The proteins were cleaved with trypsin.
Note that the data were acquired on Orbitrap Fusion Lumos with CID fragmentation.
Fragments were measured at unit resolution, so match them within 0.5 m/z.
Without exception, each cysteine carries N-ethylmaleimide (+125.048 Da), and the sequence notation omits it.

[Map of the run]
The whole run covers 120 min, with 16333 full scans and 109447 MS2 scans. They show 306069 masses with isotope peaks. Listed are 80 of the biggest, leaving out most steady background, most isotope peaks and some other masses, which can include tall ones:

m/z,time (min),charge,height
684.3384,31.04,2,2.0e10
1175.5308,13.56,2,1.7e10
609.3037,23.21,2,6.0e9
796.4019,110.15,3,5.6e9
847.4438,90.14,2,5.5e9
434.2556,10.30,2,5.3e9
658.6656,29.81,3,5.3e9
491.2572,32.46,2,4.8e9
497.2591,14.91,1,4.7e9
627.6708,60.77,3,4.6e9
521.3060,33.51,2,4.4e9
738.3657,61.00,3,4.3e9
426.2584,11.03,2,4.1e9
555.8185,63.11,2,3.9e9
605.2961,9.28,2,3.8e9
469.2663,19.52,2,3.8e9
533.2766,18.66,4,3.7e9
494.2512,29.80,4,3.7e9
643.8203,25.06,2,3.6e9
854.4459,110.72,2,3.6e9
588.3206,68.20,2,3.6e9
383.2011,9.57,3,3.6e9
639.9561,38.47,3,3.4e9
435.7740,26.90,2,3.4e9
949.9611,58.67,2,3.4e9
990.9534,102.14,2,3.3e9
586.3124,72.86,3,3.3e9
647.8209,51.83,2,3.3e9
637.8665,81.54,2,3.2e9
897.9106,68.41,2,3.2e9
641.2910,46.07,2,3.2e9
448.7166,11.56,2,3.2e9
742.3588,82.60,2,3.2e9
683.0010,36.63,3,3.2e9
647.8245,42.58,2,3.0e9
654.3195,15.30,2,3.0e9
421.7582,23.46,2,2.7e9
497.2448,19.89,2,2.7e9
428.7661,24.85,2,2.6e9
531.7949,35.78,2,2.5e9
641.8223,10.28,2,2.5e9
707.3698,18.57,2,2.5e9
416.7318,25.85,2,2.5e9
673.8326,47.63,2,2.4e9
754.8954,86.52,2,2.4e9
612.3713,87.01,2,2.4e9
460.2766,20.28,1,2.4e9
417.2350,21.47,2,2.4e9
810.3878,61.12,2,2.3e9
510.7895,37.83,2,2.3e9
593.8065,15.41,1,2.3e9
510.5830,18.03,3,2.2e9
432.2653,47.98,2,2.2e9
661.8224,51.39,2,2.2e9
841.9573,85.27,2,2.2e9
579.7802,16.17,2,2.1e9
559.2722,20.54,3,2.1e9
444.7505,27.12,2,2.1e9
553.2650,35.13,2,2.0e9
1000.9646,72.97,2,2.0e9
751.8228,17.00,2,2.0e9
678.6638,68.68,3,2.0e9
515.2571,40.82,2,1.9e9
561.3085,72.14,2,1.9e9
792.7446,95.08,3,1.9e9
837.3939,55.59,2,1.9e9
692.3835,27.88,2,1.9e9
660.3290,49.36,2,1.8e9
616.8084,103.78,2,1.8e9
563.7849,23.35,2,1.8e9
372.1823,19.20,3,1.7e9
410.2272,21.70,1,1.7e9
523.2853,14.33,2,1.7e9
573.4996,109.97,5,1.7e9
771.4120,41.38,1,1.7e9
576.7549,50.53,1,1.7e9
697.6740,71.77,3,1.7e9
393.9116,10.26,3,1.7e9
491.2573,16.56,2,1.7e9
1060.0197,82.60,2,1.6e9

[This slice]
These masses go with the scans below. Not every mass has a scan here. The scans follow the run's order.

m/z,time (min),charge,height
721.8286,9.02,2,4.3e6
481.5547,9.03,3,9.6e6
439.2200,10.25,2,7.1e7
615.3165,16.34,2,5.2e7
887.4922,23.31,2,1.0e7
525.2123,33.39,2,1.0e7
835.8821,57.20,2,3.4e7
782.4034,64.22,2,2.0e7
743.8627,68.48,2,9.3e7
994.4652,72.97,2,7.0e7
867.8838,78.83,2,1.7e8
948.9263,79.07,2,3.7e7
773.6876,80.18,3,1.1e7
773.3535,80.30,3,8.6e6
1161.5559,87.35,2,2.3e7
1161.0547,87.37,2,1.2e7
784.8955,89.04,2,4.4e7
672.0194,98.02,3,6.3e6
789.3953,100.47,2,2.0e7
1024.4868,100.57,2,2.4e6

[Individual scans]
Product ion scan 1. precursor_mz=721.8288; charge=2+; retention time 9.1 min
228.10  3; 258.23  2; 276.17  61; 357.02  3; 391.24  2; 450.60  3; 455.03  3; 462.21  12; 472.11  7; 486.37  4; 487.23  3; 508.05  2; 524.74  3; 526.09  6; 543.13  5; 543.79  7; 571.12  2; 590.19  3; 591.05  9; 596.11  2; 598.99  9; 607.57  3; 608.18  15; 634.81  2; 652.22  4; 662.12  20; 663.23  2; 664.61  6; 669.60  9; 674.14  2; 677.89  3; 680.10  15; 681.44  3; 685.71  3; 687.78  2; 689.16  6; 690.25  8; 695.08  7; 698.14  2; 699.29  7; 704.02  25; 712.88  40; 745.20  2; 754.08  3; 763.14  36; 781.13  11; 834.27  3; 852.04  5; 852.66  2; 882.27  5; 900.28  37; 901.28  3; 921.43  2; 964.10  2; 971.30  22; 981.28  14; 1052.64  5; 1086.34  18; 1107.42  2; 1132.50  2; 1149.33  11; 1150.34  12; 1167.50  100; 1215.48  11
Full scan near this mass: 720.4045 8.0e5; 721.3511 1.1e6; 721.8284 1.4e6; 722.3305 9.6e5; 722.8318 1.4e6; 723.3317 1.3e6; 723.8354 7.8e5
Peak assignments: b2 228.10; y2 276.17; b3 357.02; y8^2 450.60; b4-17 455.03; y4 462.21; b4 472.11; b5-17 526.09; b5 543.13; y10^2 543.79; y5 591.05; y11^2 608.18; a6 652.22; y6 or b6-18 662.12; b6 680.10; p-18^2 712.88; y7-18 745.20; y7 763.14; b7 781.13; b8-18 834.27; y8-18 882.27; y8 900.28; y8 iso1 901.28; y9 971.30; b9 981.28; y10 1086.34; b11-18 1149.33; b11-17 1150.34; b11 1167.50; y11 1215.48
Top candidate: NLEDAHTAEADTR
Assignment confidence: 99%
Not ruled out: none found

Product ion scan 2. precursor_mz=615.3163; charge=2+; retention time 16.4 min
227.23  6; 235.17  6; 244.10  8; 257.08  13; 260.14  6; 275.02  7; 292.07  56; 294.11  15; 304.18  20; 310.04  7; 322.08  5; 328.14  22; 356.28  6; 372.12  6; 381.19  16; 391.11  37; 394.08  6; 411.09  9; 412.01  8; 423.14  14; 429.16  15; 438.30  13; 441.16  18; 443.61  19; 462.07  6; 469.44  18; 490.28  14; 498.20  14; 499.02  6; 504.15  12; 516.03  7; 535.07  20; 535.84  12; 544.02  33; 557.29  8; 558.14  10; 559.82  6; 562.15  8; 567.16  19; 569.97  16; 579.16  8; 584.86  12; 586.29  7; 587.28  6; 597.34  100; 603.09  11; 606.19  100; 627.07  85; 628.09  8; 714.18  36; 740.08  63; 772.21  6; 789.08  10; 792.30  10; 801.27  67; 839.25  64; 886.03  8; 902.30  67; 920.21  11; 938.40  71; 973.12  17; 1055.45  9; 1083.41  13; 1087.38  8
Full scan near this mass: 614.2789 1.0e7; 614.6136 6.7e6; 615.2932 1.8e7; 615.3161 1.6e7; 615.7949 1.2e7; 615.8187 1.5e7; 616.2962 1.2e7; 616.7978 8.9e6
Peak assignments: b2-17 275.02; b2 292.07; y2 304.18; b3 391.11; y3-18 423.14; y3 441.16; a4 462.07; b4 490.28; y4 569.97; b5-17 586.29; b5 603.09; p-18^2 606.19; y5 627.07; y5 iso1 628.09; y6 740.08; b7-17 772.21; y7 839.25; y8 938.40; b9 1055.45
Top candidate: YQVVLGEHER
Assignment confidence: 99%
Not ruled out: none found

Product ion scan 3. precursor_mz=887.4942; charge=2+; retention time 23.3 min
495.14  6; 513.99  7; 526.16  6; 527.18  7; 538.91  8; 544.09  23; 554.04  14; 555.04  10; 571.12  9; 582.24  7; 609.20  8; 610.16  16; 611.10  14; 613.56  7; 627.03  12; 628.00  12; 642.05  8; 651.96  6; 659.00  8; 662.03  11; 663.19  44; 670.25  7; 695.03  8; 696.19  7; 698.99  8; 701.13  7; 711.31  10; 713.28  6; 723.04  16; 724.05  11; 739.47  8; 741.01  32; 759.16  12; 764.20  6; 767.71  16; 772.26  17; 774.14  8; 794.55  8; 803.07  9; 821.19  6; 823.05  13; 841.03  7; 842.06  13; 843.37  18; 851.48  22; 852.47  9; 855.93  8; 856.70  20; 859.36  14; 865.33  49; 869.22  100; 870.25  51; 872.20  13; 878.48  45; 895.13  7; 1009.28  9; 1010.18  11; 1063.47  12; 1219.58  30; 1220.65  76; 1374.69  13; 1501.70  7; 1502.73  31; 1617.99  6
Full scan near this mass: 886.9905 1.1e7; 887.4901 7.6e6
Peak assignments: y4-18 495.14; a6 526.16; b6 554.04; y12^2 610.16; y6 711.31; b8 764.20; y15^2 767.71; y16^2 803.07; b9 821.19; y17^2 851.48; y10 1009.28; y12 1219.58; b16 1501.70
Top candidate: APAGTRPIGGPSPTIQPR via the M+1 peak
Assignment confidence: 99%
Not ruled out: none found

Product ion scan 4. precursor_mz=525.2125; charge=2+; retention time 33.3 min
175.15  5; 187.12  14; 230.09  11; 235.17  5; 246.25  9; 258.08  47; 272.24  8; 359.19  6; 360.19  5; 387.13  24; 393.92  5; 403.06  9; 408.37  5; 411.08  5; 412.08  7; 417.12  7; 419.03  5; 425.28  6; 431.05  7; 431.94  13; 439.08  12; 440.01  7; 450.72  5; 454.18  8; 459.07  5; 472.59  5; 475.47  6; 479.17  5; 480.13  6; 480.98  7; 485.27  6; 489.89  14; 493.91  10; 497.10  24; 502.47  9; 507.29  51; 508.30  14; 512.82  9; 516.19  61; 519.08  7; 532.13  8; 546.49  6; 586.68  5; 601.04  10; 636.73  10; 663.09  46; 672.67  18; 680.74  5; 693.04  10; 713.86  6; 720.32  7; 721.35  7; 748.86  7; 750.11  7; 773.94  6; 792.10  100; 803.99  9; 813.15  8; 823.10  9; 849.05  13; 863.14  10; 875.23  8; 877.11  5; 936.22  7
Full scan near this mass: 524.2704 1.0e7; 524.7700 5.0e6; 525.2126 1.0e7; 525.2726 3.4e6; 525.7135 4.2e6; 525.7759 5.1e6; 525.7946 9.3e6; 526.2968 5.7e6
Peak assignments: y2 403.06; b4 431.05; y3 489.89; p-18^2 516.19; y4-18 601.04; y6 849.05; b7 875.23
Top candidate: EATEESCR
Assignment confidence: 50%
Not ruled out: none found

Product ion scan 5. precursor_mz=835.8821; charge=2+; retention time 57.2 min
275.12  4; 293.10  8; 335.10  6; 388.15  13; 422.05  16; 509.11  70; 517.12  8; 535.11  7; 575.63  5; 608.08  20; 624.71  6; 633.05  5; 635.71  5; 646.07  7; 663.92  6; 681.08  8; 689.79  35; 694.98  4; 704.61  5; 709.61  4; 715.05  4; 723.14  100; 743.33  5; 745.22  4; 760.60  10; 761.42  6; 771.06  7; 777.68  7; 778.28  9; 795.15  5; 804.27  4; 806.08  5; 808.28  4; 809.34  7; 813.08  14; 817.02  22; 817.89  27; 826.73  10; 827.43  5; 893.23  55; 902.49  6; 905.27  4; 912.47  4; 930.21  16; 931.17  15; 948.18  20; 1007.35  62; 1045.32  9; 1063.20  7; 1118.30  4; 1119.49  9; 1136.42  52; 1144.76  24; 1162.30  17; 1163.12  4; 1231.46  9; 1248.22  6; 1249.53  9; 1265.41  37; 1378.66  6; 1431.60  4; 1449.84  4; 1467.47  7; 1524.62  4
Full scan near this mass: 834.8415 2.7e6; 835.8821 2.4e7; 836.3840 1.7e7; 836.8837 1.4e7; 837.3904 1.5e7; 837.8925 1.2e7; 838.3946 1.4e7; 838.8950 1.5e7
Peak assignments: b2-18 275.12; b2 293.10; y3 335.10; b3-18 388.15; y4 422.05; y5 509.11; b4-18 517.12; b4 535.11; y6 608.08; y12^2 633.05; b5-18 646.07; y13^2 689.79; y7 723.14; b6 778.28; b7-18 817.02; p-18^2 826.73; y9 893.23; b8-18 930.21; b8 948.18; y10 1007.35; b9-18 1045.32; b9 1063.20; y11-18 1118.30; y11-17 1119.49; y11 1136.42; b10 1162.30; b10 iso1 1163.12; b11-18 1231.46; b11 1249.53; y12 1265.41; y13 1378.66; b13 1467.47
Top candidate: EYLEENGIDVSSMGK
Assignment confidence: 99%
Not ruled out: none found

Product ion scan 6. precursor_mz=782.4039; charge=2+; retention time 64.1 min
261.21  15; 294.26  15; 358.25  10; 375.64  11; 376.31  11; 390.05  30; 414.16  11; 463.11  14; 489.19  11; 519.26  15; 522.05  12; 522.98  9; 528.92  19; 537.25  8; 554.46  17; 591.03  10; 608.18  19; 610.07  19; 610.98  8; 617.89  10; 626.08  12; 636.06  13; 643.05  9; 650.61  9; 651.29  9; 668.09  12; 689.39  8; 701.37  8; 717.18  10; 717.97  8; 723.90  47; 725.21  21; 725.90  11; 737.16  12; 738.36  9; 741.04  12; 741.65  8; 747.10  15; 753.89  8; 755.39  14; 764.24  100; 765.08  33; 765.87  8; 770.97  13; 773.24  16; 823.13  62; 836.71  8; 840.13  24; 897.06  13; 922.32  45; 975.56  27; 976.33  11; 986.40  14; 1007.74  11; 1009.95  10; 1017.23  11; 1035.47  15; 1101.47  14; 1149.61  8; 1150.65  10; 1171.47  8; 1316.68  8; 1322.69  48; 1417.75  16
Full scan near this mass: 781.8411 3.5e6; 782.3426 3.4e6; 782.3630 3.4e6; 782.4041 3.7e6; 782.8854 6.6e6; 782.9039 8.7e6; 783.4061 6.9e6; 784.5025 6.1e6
Peak assignments: b4 414.16; y4 463.11; b5 528.92; y5 610.07; y5 iso1 610.98; y6 723.90; y13^2 725.90; b7 741.04; p-18^2 773.24; y7 823.13; b8 840.13; y8 922.32; y9 1035.47; b10 1101.47; y10 1150.65; b11-17 1171.47; b12 1316.68; y12 1322.69
Top candidate: LQGDDLVVNFSQTK
Assignment confidence: 99%
Not ruled out: none found

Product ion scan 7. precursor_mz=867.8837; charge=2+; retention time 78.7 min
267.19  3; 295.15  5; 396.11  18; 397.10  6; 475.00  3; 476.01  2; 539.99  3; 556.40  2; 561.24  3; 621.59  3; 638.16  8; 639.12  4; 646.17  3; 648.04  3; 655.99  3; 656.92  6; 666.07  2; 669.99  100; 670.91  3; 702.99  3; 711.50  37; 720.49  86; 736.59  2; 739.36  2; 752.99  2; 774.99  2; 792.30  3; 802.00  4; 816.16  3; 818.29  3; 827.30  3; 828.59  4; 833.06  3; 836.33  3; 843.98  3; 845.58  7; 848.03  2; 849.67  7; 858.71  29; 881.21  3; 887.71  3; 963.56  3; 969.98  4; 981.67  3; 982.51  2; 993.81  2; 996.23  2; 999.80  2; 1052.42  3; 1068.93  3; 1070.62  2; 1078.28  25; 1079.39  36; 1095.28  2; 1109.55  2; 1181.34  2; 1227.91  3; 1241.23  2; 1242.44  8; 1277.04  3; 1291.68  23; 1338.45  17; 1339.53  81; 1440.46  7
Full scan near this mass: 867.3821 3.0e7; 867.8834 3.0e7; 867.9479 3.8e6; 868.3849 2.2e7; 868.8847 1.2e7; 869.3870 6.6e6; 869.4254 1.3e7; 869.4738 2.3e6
Peak assignments: b2 295.15; b3 396.11; b3 iso1 397.10; b4-18 475.00; b5-18 638.16; y11^2 669.99; y12-18^2 711.50; y12^2 720.49; b8 996.23; y9 1078.28; y11 1338.45
Top candidate: MYTPYPENMMESIK via the M+1 peak
Assignment confidence: 98%
Not ruled out: none found

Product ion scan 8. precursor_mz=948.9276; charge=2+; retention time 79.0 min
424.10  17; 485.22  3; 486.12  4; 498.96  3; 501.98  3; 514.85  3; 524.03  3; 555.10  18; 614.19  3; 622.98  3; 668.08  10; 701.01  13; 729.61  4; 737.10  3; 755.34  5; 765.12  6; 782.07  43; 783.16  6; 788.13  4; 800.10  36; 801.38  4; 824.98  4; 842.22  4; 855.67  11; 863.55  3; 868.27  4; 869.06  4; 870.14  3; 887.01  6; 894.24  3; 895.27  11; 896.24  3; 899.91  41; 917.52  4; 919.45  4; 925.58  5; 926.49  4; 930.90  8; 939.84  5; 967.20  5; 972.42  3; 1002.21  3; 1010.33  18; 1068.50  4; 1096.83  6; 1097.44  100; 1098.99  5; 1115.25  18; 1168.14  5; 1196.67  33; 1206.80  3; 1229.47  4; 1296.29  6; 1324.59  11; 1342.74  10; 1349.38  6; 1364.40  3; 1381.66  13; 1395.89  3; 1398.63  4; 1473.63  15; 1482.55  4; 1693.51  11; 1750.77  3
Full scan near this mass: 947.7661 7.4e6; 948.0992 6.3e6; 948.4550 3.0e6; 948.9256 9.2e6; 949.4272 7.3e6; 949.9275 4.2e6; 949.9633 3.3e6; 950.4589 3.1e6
Peak assignments: y4 424.10; y5 555.10; y6 668.08; b6 701.01; y7-17 765.12; y7 or b7-18 782.07; b7 800.10; y15^2 855.67; b8-18 869.06; b8 887.01; y8 895.27; y8 iso1 896.24; p-18^2 939.84; b9 1002.21; y9 1010.33; y10 1097.44; b10 1115.25; y11 1196.67; b11 1229.47; y12 1324.59; y13-17 1364.40; y13 1381.66; b13 1473.63; y14 1482.55; b15 1693.51; b16 1750.77
Top candidate: ADCTGQVSDINLMGYGK
Assignment confidence: 99%
Not ruled out: none found

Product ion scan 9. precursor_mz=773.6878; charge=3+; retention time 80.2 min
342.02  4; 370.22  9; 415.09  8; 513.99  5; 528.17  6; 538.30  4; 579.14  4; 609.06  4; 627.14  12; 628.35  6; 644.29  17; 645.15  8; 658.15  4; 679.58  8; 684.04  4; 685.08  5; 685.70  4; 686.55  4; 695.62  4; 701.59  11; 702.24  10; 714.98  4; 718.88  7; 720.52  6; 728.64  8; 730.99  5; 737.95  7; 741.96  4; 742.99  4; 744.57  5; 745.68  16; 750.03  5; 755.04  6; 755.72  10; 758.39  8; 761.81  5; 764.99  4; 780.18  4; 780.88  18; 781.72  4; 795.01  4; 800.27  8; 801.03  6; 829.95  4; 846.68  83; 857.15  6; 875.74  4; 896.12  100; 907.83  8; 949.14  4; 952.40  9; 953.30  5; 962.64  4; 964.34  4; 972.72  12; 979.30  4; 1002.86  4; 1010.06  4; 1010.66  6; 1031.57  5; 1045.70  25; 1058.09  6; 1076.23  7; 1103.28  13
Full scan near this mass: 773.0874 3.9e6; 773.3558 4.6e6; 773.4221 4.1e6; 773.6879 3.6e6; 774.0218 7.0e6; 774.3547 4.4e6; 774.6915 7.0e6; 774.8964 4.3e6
Peak assignments: b4 415.09; b5 528.17; b6 627.14; y11^2 644.29; y12^2 701.59; y13^2 745.68; b7 758.39; y14^2 780.88; y15^2 846.68; y16^2 896.12; y17^2 952.40; b19^2 972.72; y18^2 1010.06; y19^2 1045.70; y20^2 1103.28
Top candidate: IDADIVMASDPDADRVGMACK via the M+1 peak
Assignment confidence: 99%
Not ruled out: none found

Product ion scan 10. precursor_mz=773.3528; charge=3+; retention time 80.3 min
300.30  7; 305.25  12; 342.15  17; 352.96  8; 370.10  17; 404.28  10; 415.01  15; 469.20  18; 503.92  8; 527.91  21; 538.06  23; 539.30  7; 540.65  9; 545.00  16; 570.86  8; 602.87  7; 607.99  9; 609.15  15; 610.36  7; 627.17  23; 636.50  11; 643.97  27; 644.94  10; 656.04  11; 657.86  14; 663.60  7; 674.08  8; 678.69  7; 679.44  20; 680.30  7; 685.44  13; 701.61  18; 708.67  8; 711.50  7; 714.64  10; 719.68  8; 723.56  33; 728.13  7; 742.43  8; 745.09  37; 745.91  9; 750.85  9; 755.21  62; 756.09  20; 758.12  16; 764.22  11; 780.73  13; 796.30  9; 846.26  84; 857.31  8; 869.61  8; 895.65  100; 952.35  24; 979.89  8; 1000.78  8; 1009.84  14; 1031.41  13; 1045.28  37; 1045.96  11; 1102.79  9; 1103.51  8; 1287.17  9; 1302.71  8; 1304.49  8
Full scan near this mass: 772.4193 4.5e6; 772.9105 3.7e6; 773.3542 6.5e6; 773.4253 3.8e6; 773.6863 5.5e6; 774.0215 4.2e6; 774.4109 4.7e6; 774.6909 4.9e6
Peak assignments: b4 415.01; b6-18 609.15; b6 627.17; y11^2 643.97; b13^2 657.86; y12^2 701.61; y13^2 745.09; b7 758.12; y14^2 780.73; y15^2 846.26; y16^2 895.65; y17^2 952.35; y18-18^2 1000.78; y18^2 1009.84; b10 1031.41; y19^2 1045.28; y20^2 1102.79
Top candidate: IDADIVMASDPDADRVGMACK
Assignment confidence: 99%
Not ruled out: none found

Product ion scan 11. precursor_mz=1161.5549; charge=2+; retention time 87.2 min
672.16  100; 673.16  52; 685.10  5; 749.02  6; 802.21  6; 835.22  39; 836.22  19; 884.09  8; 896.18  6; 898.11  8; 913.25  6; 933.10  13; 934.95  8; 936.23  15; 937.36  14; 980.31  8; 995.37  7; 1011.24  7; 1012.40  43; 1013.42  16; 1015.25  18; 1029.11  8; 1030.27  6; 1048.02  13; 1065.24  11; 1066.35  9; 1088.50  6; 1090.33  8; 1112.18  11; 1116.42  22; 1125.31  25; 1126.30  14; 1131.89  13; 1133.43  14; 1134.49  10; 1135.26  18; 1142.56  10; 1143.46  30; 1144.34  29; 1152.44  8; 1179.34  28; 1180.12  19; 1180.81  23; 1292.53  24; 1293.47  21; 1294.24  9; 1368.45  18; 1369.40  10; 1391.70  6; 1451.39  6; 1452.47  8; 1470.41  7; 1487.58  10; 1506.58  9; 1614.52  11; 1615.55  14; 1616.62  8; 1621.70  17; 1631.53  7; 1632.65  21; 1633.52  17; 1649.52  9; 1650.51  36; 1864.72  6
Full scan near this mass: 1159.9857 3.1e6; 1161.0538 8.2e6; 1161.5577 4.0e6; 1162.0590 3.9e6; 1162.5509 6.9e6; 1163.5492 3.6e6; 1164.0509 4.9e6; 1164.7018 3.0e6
Peak assignments: y5 672.16; y5 iso1 673.16; y13-18^2 802.21; y6 835.22; y6 iso1 836.22; b8-18 913.25; y15^2 933.10; y7 936.23; b9-18 1012.40; b9-18 iso1 1013.42; y17^2 1048.02; y8 1065.24; y8 iso1 1066.35; y18-18^2 1088.50; b10-18 1125.31; b10 1143.46; p-18^2 1152.44; y9 1179.34; y10 1292.53; y10 iso1 1293.47; b12-18 1368.45; y11 1391.70; b13-17 1470.41; b13 1487.58; y12 1506.58; y13 1621.70; b14-18 1632.65; b14 1650.51; y15 1864.72
Top candidate: QVETNEDN[Deamidated]VINETYPLWTR
Assignment confidence: 80%
Not ruled out: QVETN[Deamidated]EDNVINETYPLWTR - 5%

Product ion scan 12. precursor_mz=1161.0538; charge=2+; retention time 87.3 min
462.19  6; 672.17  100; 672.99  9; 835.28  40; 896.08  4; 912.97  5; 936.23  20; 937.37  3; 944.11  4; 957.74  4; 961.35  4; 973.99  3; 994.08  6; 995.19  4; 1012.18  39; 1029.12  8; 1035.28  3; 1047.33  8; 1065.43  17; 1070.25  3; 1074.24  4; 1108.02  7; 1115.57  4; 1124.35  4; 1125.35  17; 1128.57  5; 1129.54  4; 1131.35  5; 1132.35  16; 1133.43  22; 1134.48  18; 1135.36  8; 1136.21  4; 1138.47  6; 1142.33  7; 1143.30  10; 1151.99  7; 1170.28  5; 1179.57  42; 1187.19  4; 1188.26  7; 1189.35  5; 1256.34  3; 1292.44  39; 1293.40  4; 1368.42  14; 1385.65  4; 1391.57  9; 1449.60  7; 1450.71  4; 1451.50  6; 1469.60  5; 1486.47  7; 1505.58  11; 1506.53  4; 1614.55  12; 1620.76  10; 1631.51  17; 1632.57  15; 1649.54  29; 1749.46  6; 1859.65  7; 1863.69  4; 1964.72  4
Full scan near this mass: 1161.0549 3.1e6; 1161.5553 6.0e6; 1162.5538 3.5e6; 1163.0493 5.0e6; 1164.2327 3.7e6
Peak assignments: y3 462.19; y5 672.17; y5 iso1 672.99; y6 835.28; y7 936.23; y7 iso1 937.37; b9-17 1012.18; b9 1029.12; y8-18 or y17^2 1047.33; y8 1065.43; b10-18 1124.35; b10-17 1125.35; b10 1142.33; p-18^2 1151.99; y9 1179.57; b11 1256.34; y10 1292.44; y10 iso1 1293.40; b12-17 1368.42; y11 1391.57; b13-17 1469.60; b13 1486.47; y12 1505.58; y12 iso1 1506.53; y13 1620.76; b14-18 1631.51; b14 1649.54; b16 1859.65; y15 1863.69; y16 1964.72
Top candidate: QVETNEDNVINETYPLWTR
Assignment confidence: 99%
Not ruled out: none found

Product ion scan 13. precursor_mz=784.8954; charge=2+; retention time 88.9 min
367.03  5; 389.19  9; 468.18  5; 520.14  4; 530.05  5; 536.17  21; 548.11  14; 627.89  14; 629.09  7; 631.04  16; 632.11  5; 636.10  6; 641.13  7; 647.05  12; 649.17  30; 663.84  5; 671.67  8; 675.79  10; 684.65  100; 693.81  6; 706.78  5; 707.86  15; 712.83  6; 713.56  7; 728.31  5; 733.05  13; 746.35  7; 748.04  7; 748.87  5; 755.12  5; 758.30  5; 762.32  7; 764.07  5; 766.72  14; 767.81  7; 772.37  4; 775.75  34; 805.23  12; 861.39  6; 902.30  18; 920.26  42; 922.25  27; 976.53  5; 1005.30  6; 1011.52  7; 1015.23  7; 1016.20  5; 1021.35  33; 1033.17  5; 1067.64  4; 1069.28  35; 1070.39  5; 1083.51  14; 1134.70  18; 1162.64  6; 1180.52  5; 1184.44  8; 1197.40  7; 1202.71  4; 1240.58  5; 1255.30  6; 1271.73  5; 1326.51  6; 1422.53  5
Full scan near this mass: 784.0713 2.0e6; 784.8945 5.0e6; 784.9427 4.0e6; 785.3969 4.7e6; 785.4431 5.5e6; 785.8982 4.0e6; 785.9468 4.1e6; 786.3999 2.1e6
Peak assignments: y3 389.19; b4-18 468.18; y4 536.17; b5-18 631.04; b5 or y5 649.17; y11^2 663.84; b6 764.07; p-18^2 775.75; y7 805.23; b8-18 or y8-18 902.30; y8 or b8 920.26; b9-18 1015.23; b9 1033.17; y9 1083.51; y10 1197.40; y11 1326.51
Top candidate: ELENYDGVLFLEK
Assignment confidence: 99%
Not ruled out: none found

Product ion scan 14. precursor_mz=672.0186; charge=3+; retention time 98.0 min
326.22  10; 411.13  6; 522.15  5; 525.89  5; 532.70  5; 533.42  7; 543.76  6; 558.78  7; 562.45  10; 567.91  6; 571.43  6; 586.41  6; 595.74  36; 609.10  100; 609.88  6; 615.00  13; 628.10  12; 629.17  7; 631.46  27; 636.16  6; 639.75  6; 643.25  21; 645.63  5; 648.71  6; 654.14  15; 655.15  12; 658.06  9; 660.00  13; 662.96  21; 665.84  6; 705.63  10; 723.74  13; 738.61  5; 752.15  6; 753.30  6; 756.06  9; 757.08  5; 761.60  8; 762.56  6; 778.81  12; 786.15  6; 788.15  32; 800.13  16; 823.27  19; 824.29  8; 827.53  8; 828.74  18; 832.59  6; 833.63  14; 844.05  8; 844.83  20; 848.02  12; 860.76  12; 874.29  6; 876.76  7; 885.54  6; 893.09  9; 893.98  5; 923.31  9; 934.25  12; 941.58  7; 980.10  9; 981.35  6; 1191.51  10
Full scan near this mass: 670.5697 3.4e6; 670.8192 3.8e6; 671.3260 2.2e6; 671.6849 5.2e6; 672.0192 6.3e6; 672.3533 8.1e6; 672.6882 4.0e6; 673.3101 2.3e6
Peak assignments: b3 326.22; y9^2 595.74; y15^3 609.10; y16^3 628.10; y10^2 631.46; y4 643.25; y12^2 723.74; b7 752.15; b14^2 778.81; y13^2 788.15; b8 823.27; b8 iso1 824.29; y14^2 844.83; b15^2 860.76; b16^2 934.25; y16^2 941.58
Top candidate: MGHIELAAPISHIWYFK via the M+1 peak
Assignment confidence: 99%
Not ruled out: none found

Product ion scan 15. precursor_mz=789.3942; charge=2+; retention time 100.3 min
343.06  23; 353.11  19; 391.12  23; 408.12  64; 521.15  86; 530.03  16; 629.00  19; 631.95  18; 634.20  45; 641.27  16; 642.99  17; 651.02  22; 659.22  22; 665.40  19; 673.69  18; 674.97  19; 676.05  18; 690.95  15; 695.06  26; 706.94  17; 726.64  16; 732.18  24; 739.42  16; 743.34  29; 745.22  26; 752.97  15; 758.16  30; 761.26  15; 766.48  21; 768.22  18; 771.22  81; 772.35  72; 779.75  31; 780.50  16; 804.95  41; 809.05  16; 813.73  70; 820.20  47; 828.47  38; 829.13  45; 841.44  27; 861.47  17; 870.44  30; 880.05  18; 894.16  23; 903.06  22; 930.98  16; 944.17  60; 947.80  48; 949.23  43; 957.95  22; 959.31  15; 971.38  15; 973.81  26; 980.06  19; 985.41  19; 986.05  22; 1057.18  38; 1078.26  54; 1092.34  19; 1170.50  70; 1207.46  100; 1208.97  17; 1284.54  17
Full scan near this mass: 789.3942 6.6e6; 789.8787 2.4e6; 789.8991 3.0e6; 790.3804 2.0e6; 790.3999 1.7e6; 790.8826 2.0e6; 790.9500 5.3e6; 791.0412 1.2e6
Peak assignments: a4 343.06; b4-18 353.11; y3 408.12; y4 521.15; b6 629.00; y5 634.20; b7 758.16; p-18^2 780.50; y6 820.20; b8 944.17; y7 949.23; b9 1057.18; y8 1078.26; b10 1170.50; y9 1207.46; b11 1284.54
Top candidate: VDGVEEEWLINFK
Assignment confidence: 99%
Not ruled out: none found

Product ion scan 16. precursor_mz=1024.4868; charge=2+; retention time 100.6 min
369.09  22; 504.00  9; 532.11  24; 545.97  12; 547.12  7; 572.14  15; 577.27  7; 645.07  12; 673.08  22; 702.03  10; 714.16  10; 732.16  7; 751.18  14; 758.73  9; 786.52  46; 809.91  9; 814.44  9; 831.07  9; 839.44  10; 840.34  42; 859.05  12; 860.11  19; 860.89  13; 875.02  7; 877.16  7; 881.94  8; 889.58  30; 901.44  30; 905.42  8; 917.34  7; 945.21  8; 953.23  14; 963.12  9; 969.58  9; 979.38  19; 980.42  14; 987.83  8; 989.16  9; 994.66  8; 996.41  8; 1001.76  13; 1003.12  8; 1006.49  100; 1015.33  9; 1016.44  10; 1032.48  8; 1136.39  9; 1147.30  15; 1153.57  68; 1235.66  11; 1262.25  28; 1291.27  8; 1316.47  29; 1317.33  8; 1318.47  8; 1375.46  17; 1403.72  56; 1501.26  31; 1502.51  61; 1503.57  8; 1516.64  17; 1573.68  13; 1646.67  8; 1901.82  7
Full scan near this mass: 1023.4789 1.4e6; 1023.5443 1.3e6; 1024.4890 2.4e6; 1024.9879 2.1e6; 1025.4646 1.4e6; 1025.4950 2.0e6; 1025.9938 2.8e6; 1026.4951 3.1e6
Peak assignments: b3 369.09; a4 504.00; b4 532.11; y5 572.14; y10^2 577.27; b5 645.07; y6 673.08; b6-18 714.16; b6 732.16; y7 786.52; y14^2 840.34; b7-18 877.16; y8 901.44; y15^2 905.42; y9 1016.44; b8 1032.48; y10-17 1136.39; b9 1147.30; y10 1153.57; b10 1262.25; y11 1316.47; y11 iso1 1317.33; b11 1375.46; y12 1403.72; y13 1516.64; b14 1646.67
Top candidate: [Gln->pyro-Glu]-QQEYLSYHDDLTGLLNR
Assignment confidence: 99%
Not ruled out: none found

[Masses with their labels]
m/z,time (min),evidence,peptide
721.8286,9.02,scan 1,NLEDAHTAEADTR
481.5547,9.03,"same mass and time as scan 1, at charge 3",NLEDAHTAEADTR
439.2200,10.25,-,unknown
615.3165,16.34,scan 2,YQVVLGEHER
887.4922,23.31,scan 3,APAGTRPIGGPSPTIQPR via the M+1 peak
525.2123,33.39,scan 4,EATEESCR (uncertain)
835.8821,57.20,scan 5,EYLEENGIDVSSMGK
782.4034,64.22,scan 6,LQGDDLVVNFSQTK
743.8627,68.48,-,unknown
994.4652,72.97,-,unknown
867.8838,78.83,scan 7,MYTPYPENMMESIK via the M+1 peak
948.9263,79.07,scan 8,ADCTGQVSDINLMGYGK
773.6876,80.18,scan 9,IDADIVMASDPDADRVGMACK via the M+1 peak
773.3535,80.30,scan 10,IDADIVMASDPDADRVGMACK
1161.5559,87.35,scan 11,QVETNEDN[Deamidated]VINETYPLWTR (uncertain)
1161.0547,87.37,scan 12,QVETNEDNVINETYPLWTR
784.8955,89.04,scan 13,ELENYDGVLFLEK
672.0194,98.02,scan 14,MGHIELAAPISHIWYFK via the M+1 peak
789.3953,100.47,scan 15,VDGVEEEWLINFK
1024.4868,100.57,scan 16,[Gln->pyro-Glu]-QQEYLSYHDDLTGLLNR